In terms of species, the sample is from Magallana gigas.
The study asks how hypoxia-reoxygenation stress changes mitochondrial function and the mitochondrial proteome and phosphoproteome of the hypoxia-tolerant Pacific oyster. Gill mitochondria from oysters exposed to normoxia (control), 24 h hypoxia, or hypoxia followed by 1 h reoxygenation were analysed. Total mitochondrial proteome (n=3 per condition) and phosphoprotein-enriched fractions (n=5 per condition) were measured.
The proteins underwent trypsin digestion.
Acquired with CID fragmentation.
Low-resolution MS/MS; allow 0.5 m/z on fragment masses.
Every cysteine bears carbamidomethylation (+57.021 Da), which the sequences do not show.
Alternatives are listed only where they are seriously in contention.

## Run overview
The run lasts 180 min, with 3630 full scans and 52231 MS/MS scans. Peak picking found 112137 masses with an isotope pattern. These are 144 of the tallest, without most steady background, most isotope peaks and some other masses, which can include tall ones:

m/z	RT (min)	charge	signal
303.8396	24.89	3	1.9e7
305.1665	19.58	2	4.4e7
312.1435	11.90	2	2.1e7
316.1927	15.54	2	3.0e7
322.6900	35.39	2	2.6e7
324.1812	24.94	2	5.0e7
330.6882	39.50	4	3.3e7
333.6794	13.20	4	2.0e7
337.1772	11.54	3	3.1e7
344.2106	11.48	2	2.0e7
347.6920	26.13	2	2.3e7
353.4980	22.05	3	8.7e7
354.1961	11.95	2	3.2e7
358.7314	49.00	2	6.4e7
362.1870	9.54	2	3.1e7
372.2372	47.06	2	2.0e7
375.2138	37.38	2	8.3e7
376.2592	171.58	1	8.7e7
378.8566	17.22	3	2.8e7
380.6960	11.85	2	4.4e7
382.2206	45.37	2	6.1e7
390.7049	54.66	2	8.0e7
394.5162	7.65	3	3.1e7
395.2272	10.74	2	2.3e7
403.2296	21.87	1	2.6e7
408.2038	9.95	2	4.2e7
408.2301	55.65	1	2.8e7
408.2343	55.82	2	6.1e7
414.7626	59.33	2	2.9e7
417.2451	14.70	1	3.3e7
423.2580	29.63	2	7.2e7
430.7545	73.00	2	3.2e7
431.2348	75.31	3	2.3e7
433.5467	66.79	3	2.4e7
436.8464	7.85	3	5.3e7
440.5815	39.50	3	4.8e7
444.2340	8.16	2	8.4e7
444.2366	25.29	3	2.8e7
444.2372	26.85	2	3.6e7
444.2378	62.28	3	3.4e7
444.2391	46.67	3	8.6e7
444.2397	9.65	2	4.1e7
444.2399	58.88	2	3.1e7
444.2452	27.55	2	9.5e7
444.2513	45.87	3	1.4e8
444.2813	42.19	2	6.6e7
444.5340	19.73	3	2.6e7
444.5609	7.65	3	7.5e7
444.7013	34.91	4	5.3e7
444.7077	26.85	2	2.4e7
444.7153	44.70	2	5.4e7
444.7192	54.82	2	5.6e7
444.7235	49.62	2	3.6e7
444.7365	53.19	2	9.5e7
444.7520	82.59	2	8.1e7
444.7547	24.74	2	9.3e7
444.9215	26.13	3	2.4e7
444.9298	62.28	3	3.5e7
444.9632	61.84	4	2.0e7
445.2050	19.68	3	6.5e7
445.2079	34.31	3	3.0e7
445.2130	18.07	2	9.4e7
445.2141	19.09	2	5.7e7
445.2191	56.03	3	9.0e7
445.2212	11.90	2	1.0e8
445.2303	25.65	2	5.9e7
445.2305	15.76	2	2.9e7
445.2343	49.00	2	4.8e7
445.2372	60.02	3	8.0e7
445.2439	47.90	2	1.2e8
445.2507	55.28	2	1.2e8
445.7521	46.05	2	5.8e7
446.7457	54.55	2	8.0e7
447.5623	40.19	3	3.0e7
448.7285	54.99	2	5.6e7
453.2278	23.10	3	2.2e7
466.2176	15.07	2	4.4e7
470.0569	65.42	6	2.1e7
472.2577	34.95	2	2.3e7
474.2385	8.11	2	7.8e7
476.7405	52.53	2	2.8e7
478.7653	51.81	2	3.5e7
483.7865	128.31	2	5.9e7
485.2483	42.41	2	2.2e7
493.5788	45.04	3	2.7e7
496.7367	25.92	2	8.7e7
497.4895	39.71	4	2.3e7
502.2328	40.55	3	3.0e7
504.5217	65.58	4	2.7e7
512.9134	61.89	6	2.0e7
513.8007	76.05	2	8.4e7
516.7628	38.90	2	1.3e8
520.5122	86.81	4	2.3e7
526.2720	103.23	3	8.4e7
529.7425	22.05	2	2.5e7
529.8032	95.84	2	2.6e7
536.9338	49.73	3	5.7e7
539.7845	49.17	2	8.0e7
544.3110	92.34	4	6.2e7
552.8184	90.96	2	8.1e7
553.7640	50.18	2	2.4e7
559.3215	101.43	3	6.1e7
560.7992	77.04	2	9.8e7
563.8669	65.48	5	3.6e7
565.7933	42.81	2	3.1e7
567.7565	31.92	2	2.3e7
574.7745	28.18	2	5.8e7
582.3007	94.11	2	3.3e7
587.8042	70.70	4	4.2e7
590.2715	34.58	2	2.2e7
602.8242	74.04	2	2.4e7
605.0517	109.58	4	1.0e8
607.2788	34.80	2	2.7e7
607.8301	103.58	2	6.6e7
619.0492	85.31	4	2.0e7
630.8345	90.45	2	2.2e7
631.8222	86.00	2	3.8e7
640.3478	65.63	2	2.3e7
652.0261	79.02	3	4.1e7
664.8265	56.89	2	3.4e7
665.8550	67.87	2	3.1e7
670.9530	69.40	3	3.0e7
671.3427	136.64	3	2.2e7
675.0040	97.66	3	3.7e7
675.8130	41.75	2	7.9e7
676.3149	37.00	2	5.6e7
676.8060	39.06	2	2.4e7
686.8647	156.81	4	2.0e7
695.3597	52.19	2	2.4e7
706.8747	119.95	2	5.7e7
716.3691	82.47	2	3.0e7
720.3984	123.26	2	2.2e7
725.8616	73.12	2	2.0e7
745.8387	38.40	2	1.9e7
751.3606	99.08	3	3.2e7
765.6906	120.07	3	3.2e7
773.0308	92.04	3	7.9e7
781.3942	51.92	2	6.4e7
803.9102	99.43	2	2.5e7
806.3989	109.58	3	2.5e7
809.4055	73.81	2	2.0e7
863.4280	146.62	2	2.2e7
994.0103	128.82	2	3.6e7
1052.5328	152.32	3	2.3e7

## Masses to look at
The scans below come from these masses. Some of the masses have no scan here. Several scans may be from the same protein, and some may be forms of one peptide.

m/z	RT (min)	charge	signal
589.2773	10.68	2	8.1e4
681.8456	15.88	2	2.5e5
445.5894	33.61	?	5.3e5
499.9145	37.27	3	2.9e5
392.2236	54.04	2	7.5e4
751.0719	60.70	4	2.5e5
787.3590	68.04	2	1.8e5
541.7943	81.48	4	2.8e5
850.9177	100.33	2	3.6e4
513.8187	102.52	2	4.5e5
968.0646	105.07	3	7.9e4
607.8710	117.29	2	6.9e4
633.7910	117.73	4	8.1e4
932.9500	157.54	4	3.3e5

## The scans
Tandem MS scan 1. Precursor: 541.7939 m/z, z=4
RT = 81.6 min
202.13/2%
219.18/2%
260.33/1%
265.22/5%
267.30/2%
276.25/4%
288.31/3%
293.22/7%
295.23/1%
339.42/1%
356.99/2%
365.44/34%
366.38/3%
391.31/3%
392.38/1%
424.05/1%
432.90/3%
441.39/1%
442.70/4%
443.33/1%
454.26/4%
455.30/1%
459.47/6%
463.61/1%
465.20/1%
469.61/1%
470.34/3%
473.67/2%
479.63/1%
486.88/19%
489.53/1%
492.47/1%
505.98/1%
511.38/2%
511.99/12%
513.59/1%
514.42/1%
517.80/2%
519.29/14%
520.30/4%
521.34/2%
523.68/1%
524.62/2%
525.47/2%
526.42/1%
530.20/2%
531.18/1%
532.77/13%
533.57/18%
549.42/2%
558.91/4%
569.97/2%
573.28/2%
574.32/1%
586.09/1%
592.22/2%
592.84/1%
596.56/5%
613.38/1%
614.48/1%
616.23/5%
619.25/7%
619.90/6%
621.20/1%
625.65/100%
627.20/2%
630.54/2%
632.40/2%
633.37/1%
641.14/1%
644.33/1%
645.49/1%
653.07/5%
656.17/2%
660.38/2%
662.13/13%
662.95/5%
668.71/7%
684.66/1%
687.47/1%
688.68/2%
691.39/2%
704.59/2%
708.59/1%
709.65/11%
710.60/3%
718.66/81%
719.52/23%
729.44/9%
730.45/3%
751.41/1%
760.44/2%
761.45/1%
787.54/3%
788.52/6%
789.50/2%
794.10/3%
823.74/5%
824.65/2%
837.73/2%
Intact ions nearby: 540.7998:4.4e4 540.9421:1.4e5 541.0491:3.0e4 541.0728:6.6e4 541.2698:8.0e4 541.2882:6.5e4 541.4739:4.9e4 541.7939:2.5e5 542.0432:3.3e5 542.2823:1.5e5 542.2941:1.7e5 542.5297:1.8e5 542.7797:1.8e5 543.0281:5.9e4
Shortlist:
1) ISFRPTLAHDPSIPLQDTR [0.98]
Protein: Chitin-binding type-2 domain-containing protein (A0A8W8IUM4, Magallana gigas)
Assigned peaks: y2 = 276.25, y6++ = 365.44, y3 = 391.31, y3 13C = 392.38, b14+++ or b9++ = 511.99, y4 = 519.29, y4 13C = 520.30, y5 = 632.40, y5 13C = 633.37, b12++ = 662.13, b13-H2O++ = 709.65, b13++ = 718.66, y6 = 729.44, y6 13C = 730.45, b15++ = 823.74

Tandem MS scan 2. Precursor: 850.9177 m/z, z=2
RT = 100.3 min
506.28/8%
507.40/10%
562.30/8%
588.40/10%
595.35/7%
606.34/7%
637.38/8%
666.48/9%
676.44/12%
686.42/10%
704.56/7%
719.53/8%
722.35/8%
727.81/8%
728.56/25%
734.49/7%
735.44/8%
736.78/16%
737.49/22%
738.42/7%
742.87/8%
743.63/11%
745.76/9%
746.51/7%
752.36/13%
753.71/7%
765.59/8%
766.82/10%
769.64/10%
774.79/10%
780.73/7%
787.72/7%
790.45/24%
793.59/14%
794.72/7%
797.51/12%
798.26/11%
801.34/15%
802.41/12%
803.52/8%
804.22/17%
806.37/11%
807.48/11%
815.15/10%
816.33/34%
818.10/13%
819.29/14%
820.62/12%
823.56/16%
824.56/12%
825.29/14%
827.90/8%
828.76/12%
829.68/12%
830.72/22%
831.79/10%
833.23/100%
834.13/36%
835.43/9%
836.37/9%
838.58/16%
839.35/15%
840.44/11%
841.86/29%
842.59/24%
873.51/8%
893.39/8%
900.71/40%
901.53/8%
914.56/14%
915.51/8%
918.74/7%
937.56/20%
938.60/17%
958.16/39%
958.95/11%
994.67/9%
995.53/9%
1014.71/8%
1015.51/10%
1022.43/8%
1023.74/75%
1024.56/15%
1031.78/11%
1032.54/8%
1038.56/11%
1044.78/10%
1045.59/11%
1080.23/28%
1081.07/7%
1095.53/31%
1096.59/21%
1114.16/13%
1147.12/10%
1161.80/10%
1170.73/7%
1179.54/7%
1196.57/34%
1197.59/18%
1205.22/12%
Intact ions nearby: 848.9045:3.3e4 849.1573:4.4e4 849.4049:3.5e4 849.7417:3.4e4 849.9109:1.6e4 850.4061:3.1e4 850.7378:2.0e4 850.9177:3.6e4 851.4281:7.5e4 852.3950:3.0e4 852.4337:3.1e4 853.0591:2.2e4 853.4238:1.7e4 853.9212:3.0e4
Shortlist:
1) EVYITGTFNNWQTK [0.90]
Protein: a variant or close relative of 5'-AMP-activated protein kinase subunit beta-1 (CGI_10025389, K1R1Z4, Magallana gigas)
Assigned peaks: y4 = 562.30, b5-H2O = 588.40, b5 = 606.34, y5 = 676.44, y6 = 790.45, p-H2O++ = 841.86, b8-H2O = 893.39, y7 = 937.56, y8 = 1038.56, y9 = 1095.53, y9 13C = 1096.59, y10-NH3 = 1179.54, y10 = 1196.57, y10 13C = 1197.59

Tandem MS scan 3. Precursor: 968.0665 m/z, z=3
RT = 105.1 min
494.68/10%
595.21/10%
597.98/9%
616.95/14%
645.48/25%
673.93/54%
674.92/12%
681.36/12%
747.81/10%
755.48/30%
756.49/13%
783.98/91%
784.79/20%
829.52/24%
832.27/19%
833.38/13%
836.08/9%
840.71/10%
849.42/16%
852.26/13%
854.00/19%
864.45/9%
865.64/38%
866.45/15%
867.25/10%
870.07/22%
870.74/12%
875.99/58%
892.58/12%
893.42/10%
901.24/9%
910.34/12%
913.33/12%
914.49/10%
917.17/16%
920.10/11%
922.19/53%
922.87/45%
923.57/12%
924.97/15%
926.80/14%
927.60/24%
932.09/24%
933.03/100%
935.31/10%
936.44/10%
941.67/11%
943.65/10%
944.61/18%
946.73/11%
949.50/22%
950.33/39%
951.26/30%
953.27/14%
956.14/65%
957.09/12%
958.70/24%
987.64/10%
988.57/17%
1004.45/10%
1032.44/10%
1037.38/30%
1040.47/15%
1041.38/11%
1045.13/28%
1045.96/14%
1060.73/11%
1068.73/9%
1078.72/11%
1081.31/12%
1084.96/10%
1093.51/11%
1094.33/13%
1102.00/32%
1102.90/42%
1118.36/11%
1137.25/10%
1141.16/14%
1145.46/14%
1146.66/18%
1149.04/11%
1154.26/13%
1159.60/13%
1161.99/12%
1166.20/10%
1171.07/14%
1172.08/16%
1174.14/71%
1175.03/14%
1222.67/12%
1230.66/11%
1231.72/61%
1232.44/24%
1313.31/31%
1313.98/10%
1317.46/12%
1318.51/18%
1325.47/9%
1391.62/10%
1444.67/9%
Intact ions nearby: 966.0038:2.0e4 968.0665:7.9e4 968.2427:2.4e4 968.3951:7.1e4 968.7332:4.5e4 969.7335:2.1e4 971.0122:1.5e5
Shortlist:
1) EFYDGSNNMNYGYGGPFRPDNDTDR at M+1 [0.99]
Protein: Chitin-binding type-2 domain-containing protein (A0A8W8IUM4, Magallana gigas)
Assigned peaks: y12++ = 673.93, y13++ = 755.48, y14++ = 783.98, y7 = 832.27, y7 13C = 833.38, y15++ = 865.64, y23+++ = 875.99, b8-NH3 = 910.34, y16++ = 922.19, y18++ = 1045.13, y19++ = 1102.00, y20++ = 1145.46, y21++ = 1174.14, y22++ = 1231.72, y10 = 1232.44, y23++ = 1313.31, b11-H2O = 1317.46, b11-NH3 = 1318.51

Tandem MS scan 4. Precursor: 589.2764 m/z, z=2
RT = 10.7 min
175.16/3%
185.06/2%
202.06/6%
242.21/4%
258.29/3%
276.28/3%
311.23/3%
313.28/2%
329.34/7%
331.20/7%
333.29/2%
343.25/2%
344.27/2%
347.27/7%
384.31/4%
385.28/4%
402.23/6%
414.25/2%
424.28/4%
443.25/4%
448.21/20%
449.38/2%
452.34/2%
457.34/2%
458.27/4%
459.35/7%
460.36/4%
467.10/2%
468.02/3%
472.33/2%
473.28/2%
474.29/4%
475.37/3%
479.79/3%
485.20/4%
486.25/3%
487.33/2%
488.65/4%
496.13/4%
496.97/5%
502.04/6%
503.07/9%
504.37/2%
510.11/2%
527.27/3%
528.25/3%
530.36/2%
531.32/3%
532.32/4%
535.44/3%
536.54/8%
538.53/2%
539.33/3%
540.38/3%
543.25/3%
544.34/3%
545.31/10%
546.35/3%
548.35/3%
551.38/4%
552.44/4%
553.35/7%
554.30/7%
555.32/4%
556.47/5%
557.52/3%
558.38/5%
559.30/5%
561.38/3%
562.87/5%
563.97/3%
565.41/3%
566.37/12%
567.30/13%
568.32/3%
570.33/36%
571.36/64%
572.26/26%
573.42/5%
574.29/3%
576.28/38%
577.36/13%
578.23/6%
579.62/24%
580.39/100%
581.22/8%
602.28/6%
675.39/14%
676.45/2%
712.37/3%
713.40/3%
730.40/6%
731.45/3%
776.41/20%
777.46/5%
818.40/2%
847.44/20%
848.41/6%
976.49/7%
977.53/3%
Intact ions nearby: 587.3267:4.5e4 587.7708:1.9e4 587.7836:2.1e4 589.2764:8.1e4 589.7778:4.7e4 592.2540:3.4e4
Shortlist:
1) NSEATVQN[Deamidated]GTR [0.98]
Protein: Chitin-binding type-2 domain-containing protein (A0A8W8IUM4, Magallana gigas)
Assigned peaks: y1 = 175.16, b2-NH3 = 185.06, b2 = 202.06, b3 = 331.20, y3 = 333.29, b4 = 402.23, y4 = 448.21, y4 13C = 449.38, b5-H2O = 485.20, b5 = 503.07, y5-NH3 = 559.30, y5 = 576.28, y5 13C = 577.36, p-H2O++ = 580.39, b6 = 602.28, y6 = 675.39, y6 13C = 676.45, b7-H2O = 712.37, b7 = 730.40, b7 13C = 731.45, y7 = 776.41, y7 13C = 777.46, y8 = 847.44, y8 13C = 848.41, y9 = 976.49, y9 13C = 977.53

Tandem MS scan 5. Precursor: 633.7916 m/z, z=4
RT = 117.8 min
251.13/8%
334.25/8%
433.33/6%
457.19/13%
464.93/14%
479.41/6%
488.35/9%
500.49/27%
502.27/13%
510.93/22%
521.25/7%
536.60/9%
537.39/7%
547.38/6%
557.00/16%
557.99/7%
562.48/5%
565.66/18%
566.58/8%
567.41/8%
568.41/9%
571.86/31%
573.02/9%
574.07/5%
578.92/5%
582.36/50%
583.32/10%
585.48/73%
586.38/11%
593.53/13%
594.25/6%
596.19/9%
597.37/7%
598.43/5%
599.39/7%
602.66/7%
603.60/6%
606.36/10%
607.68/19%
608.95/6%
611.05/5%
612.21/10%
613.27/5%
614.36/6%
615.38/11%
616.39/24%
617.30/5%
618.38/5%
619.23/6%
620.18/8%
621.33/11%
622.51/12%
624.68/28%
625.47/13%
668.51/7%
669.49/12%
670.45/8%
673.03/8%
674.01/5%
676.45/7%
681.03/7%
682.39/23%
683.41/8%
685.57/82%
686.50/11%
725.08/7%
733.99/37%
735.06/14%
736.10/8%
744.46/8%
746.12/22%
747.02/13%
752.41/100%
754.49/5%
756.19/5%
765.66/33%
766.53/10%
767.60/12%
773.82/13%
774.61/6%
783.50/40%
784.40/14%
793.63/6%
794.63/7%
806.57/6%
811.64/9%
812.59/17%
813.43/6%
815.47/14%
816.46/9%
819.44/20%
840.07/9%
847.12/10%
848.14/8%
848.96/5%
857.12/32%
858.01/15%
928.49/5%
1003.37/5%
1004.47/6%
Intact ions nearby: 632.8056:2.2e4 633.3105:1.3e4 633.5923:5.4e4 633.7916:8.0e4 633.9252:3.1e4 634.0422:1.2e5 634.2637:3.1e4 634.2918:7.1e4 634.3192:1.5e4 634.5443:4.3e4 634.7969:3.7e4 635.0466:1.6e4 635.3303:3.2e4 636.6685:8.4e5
Shortlist:
1) DYYHTCYCLSGLAIAQHFAGGK [0.99]
Protein: Protein farnesyltransferase subunit beta (CGI_10005852, K1QG68, Magallana gigas)
Assigned peaks: a2 = 251.13, y9++ = 464.93, y5 = 479.41, y10++ = 500.49, b7++ = 502.27, y11++ = 557.00, b8++ = 582.36, y12++ = 585.48, y6 = 616.39, y6 13C = 617.30, b10++ = 682.39, y14++ = 685.57, y7 = 744.46, y20+++ = 752.41, y15++ = 765.66, b12++ = 767.60, y8 = 815.47, y8 13C = 816.46, y16++ = 847.12, y9 = 928.49, b7 = 1003.37

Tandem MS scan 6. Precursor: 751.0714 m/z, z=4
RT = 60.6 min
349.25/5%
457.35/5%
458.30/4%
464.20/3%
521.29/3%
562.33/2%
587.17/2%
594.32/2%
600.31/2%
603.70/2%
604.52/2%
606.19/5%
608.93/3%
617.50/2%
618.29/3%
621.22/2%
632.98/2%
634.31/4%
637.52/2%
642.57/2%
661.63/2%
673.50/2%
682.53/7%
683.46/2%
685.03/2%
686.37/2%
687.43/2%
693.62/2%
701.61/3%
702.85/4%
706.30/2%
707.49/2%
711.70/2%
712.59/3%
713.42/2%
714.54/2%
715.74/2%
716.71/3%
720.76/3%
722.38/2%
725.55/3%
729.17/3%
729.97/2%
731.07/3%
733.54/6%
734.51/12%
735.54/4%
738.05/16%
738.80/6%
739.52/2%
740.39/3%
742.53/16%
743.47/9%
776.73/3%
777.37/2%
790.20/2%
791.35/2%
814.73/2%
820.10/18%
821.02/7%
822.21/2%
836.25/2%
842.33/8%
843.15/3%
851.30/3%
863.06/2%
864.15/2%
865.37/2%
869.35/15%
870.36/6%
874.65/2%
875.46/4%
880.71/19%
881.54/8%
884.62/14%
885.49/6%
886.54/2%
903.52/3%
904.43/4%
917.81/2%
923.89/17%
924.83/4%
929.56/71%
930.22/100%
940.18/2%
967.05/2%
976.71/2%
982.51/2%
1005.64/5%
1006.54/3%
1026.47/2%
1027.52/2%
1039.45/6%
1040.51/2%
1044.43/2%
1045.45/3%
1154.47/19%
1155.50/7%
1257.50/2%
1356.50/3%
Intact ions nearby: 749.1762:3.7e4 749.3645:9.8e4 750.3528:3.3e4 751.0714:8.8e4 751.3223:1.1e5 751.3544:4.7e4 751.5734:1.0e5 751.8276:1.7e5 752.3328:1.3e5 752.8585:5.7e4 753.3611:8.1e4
Shortlist:
1) SQFDNRDEGGQESETDFSSANISHSEK [0.99]
Protein: Alpha-2C adrenergic receptor (CGI_10015982, K1QNX1, Magallana gigas)
Assigned peaks: y5 = 587.17, y15++ = 820.10, y24+++ or b24+++ = 880.71, y16++ = 884.62, y25-NH3+++ or y25-H2O+++ = 923.89, y25+++ = 929.56, y19++ = 1005.64

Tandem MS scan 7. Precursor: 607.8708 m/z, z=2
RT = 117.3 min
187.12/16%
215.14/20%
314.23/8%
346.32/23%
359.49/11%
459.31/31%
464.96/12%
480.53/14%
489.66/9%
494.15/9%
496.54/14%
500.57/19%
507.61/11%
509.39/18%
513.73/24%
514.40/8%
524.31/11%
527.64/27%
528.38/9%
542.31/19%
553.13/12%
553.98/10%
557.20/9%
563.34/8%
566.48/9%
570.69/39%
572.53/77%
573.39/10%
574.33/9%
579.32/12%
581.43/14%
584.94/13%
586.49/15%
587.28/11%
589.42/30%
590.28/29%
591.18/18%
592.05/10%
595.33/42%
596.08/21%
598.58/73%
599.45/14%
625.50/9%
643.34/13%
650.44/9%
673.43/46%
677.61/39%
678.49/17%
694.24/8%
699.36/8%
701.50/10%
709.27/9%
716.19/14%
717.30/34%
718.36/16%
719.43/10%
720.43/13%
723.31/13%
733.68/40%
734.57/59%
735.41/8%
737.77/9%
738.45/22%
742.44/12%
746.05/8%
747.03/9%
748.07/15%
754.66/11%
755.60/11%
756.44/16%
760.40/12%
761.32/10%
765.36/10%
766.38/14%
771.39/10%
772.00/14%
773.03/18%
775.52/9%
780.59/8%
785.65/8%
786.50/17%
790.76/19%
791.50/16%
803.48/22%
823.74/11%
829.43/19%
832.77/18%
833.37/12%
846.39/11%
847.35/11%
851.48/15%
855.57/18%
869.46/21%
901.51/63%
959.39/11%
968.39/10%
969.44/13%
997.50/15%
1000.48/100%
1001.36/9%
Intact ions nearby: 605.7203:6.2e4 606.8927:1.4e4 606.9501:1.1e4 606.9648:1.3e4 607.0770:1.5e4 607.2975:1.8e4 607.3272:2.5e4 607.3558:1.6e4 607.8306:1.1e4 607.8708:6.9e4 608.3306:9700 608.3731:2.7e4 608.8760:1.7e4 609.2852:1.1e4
Shortlist:
1) TLVDLTILQAK [0.99]
Protein: Extended synaptotagmin-2 (A0A8W8I813, Magallana gigas)
Assigned peaks: a2 = 187.12, b2 = 215.14, b3 = 314.23, y3 = 346.32, y4 = 459.31, b5-H2O = 524.31, b5 = 542.31, y5 = 572.53, y5 13C = 573.39, p-H2O++ = 598.58, b6 = 643.34, y6 = 673.43, b7-H2O = 738.45, b7 = 756.44, y7 = 786.50, b8-H2O = 851.48, b8 = 869.46, y8 = 901.51, b9 = 997.50, y9 = 1000.48, y9 13C = 1001.36

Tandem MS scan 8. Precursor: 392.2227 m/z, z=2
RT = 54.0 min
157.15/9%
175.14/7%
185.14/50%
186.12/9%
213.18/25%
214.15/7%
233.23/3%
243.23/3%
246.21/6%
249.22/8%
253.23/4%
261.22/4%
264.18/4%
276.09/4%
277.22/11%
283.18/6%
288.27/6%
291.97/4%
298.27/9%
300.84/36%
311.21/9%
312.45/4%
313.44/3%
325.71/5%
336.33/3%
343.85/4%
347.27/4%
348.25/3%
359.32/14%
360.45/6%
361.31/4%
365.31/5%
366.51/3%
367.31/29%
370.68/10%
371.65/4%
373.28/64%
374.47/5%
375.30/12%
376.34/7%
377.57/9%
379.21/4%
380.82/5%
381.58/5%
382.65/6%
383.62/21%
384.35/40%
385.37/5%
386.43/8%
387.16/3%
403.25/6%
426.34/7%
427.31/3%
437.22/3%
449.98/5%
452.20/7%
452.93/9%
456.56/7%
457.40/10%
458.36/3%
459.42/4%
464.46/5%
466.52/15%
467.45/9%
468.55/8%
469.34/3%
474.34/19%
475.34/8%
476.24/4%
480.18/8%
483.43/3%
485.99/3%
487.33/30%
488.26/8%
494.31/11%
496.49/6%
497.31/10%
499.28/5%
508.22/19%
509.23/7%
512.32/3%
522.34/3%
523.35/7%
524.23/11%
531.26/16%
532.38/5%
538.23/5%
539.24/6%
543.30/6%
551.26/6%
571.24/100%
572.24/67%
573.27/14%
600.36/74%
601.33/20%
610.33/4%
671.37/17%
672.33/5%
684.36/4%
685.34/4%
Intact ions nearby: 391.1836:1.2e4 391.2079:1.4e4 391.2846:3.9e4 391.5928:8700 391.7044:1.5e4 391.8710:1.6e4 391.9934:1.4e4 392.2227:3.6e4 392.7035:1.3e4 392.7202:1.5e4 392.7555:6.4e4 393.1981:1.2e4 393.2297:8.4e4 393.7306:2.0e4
Shortlist: no reliable match

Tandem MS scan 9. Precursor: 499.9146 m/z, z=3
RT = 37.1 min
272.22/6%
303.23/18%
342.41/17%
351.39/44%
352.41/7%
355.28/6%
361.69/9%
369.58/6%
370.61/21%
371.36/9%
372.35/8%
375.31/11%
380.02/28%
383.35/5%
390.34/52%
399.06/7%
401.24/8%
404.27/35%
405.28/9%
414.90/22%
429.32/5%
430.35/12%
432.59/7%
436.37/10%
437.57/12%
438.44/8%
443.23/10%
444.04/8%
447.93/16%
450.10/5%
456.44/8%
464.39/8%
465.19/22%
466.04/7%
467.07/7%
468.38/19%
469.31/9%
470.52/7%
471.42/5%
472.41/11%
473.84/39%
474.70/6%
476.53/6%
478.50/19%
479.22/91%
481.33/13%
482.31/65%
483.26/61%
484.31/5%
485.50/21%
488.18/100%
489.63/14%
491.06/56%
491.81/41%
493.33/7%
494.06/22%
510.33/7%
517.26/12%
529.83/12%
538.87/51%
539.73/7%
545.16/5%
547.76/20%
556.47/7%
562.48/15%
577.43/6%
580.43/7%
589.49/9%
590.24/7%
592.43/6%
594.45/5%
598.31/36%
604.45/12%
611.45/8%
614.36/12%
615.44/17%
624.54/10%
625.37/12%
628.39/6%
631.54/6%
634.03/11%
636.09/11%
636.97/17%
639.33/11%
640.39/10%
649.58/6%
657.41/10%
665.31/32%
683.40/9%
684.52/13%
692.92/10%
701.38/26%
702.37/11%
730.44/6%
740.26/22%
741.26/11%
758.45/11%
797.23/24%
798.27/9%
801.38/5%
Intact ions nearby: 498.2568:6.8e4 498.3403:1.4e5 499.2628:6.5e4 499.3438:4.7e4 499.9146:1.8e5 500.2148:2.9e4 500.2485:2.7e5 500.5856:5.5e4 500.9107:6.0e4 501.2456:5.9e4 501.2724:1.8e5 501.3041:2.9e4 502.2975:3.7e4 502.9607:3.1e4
Shortlist:
1) HISGDETGPSLTAGR [0.99]
Protein: 5'-AMP-activated protein kinase subunit beta-1 (CGI_10025389, K1R1Z4, Magallana gigas)
Assigned peaks: y3 = 303.23, y7++ = 351.39, y8++ = 380.02, b8-H2O++ = 390.34, y4 = 404.27, y4 13C = 405.28, y9++ = 430.35, b9++ = 447.93, b10++ = 491.06, b5 = 510.33, y5 = 517.26, b11-H2O++ = 538.87, b11++ = 547.76, b12++ = 598.31, y6 = 604.45, y13++ = 624.54, b13++ = 634.03, b6 = 639.33, y7 = 701.38, y7 13C = 702.37, b7 = 740.26, b7 13C = 741.26, y8 = 758.45, b8 = 797.23, b8 13C = 798.27

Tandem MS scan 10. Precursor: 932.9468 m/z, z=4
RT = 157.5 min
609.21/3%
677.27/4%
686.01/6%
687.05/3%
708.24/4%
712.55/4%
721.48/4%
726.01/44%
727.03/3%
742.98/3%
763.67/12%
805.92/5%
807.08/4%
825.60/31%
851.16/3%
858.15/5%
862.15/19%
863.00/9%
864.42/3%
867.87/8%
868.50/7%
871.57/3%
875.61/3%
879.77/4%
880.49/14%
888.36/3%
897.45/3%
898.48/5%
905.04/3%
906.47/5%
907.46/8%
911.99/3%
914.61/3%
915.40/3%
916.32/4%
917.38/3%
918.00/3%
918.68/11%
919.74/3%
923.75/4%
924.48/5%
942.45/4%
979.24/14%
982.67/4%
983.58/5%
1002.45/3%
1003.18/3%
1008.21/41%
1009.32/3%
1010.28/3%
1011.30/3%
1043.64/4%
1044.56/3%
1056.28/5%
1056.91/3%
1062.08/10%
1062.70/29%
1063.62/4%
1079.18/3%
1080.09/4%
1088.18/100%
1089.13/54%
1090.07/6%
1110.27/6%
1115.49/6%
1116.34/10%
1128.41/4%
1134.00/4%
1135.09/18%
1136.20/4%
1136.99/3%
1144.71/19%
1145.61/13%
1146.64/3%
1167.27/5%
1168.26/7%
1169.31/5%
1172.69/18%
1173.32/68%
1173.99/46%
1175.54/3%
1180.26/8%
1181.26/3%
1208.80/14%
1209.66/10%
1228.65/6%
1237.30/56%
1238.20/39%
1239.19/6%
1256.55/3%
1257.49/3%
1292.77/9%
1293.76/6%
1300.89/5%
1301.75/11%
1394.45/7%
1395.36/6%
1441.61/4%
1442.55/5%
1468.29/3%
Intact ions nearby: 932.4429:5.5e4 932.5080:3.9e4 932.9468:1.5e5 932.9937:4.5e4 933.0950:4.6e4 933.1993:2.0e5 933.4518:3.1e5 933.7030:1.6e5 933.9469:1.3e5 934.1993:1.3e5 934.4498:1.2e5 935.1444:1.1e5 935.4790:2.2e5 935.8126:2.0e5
Shortlist:
1) LVDGCYSFWQGGALPLIHMVLAQEHNDNLSSEK [0.99]
Protein: Protein farnesyltransferase subunit beta (CGI_10005852, K1QG68, Magallana gigas)
Assigned peaks: y6 = 677.27, b6 = 708.24, y19+++ = 726.01, y20+++ = 763.67, y24+++ = 867.87, y8 = 906.47, b8 = 942.45, y26+++ = 979.24, b18++ = 1008.21, y19++ = 1088.18, b9 = 1128.41, y20++ = 1144.71, y10 = 1172.69, y31+++ = 1173.32, y22++ = 1208.80, y23++ = 1237.30, b10 = 1256.55, b10 13C = 1257.49, b13 = 1441.61, b13 13C = 1442.55

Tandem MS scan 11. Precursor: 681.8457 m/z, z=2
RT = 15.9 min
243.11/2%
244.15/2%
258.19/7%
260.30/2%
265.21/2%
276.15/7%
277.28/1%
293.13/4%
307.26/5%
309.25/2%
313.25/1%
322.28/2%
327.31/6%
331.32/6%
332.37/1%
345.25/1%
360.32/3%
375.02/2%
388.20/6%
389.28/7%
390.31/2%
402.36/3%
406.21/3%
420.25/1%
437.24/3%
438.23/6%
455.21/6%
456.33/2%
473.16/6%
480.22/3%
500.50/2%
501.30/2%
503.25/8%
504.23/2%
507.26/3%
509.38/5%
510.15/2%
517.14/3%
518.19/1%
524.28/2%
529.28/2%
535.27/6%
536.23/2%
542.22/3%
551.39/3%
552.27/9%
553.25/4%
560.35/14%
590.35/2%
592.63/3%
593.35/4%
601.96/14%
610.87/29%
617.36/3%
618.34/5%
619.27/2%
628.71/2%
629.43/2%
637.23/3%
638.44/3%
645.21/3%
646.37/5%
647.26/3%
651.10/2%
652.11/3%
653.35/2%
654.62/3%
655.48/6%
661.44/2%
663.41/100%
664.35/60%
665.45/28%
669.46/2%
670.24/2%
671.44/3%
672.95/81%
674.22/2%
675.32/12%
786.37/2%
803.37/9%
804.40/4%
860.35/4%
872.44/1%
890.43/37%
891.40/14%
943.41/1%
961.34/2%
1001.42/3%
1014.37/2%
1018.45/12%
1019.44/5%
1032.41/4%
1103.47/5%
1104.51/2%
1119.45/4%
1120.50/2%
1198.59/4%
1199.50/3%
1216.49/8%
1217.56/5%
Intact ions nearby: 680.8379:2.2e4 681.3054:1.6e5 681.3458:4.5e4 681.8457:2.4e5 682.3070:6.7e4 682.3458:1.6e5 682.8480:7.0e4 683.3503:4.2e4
Shortlist:
1) AATTQSQGDTAAIK [0.99]
Protein: 5'-AMP-activated protein kinase subunit beta-1 (CGI_10025389, K1R1Z4, Magallana gigas)
Assigned peaks: y2-NH3 = 243.11, y2 = 260.30, y3 = 331.32, b5-H2O = 455.21, b5-H2O 13C = 456.33, b5 = 473.16, y5 = 503.25, y5 13C = 504.23, b6-H2O = 542.22, b6 or y11++ = 560.35, y12-H2O++ = 601.96, y12++ = 610.87, y6 = 618.34, y6 13C = 619.27, p-H2O++ = 672.95, y7 = 675.32, y8-NH3 = 786.37, y8 = 803.37, y8 13C = 804.40, b9 = 860.35, y9 = 890.43, y9 13C = 891.40, b10-H2O = 943.41, b10 = 961.34, y10-NH3 = 1001.42, y10 = 1018.45, y10 13C = 1019.44, b11 = 1032.41, b12 = 1103.47, b12 13C = 1104.51, y11 = 1119.45, y11 13C = 1120.50, b13-H2O = 1198.59, b13 = 1216.49, b13 13C = 1217.56

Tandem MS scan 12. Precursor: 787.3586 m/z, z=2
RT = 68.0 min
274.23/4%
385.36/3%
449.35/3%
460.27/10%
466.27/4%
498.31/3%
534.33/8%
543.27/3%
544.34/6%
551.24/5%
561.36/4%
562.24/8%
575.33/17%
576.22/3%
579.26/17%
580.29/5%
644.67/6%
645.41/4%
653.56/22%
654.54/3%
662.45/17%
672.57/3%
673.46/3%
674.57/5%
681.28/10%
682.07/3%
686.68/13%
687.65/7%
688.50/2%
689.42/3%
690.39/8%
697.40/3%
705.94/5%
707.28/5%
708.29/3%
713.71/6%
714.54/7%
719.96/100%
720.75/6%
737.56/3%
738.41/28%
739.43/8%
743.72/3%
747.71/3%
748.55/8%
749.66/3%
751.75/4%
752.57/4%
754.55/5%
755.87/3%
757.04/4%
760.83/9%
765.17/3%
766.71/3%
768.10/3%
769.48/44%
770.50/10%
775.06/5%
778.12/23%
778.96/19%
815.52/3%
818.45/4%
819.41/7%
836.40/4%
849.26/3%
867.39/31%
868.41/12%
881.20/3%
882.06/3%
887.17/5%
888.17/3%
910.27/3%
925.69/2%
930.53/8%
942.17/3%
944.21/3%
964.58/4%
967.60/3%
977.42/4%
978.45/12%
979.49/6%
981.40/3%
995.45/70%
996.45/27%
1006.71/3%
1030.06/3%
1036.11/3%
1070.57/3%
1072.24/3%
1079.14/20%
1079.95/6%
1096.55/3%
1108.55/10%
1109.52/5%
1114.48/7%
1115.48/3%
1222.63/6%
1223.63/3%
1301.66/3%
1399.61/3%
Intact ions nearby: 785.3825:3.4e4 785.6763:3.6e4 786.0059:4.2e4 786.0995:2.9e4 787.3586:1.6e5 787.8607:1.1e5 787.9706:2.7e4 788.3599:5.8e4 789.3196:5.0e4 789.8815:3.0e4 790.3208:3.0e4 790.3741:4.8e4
Shortlist:
1) YSTNIQEYDGEVR [0.99]
Protein: Chitin-binding type-2 domain-containing protein (A0A8W8IUM4, Magallana gigas)
Assigned peaks: y2 = 274.23, y4 = 460.27, b4 = 466.27, a5 = 551.24, b5-H2O = 561.36, b5-NH3 = 562.24, y5 = 575.33, y5 13C = 576.22, b5 = 579.26, b5 13C = 580.29, y11-H2O++ = 653.56, y11++ = 662.45, b6-H2O = 689.42, b6-NH3 = 690.39, b6 = 707.28, b6 13C = 708.29, y6 = 738.41, y6 13C = 739.43, p-H2O++ = 778.12, b7-H2O = 818.45, b7-NH3 = 819.41, b7 = 836.40, y7 = 867.39, y7 13C = 868.41, y8-H2O = 977.42, y8-NH3 = 978.45, y8-NH3 13C = 979.49, b8-H2O = 981.40, y8 = 995.45, y8 13C = 996.45, b9-H2O = 1096.55, y9 = 1108.55, y9 13C = 1109.52, b9 = 1114.48, b9 13C = 1115.48, y10 = 1222.63, y10 13C = 1223.63, b12 = 1399.61

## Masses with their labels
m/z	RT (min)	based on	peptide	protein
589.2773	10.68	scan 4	NSEATVQN[Deamidated]GTR	Chitin-binding type-2 domain-containing protein (A0A8W8IUM4)
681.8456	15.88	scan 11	AATTQSQGDTAAIK	5'-AMP-activated protein kinase subunit beta-1 (K1R1Z4)
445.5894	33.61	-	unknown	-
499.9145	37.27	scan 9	HISGDETGPSLTAGR	5'-AMP-activated protein kinase subunit beta-1 (K1R1Z4)
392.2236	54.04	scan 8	unknown	-
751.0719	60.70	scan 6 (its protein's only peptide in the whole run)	SQFDNRDEGGQESETDFSSANISHSEK	Alpha-2C adrenergic receptor (K1QNX1) (rests on one peptide)
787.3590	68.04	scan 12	YSTNIQEYDGEVR	Chitin-binding type-2 domain-containing protein (A0A8W8IUM4)
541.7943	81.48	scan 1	ISFRPTLAHDPSIPLQDTR	Chitin-binding type-2 domain-containing protein (A0A8W8IUM4)
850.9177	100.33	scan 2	EVYITGTFNNWQTK	a variant or close relative of 5'-AMP-activated protein kinase subunit beta-1 (K1R1Z4)
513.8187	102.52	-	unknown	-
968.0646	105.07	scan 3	EFYDGSNNMNYGYGGPFRPDNDTDR at M+1	Chitin-binding type-2 domain-containing protein (A0A8W8IUM4)
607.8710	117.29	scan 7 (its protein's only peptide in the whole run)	TLVDLTILQAK	Extended synaptotagmin-2 (A0A8W8I813) (rests on one peptide)
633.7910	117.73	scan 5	DYYHTCYCLSGLAIAQHFAGGK	Protein farnesyltransferase subunit beta (K1QG68)
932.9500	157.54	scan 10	LVDGCYSFWQGGALPLIHMVLAQEHNDNLSSEK	Protein farnesyltransferase subunit beta (K1QG68)

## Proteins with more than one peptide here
- Scans 1, 3, 4 and 12: 4 peptides of Chitin-binding type-2 domain-containing protein (A0A8W8IUM4, Magallana gigas). These scans cover residues 13-23, 54-78, 115-133 and 1232-1244 of its 2761 residues.
- Scans 2, 9 and 11: 3 peptides of 5'-AMP-activated protein kinase subunit beta-1 (CGI_10025389, K1R1Z4, Magallana gigas) or of its close relatives.
- Scans 5 and 10: 2 peptides of Protein farnesyltransferase subunit beta (CGI_10005852, K1QG68, Magallana gigas). These scans cover residues 319-351 and 383-404 of its 448 residues.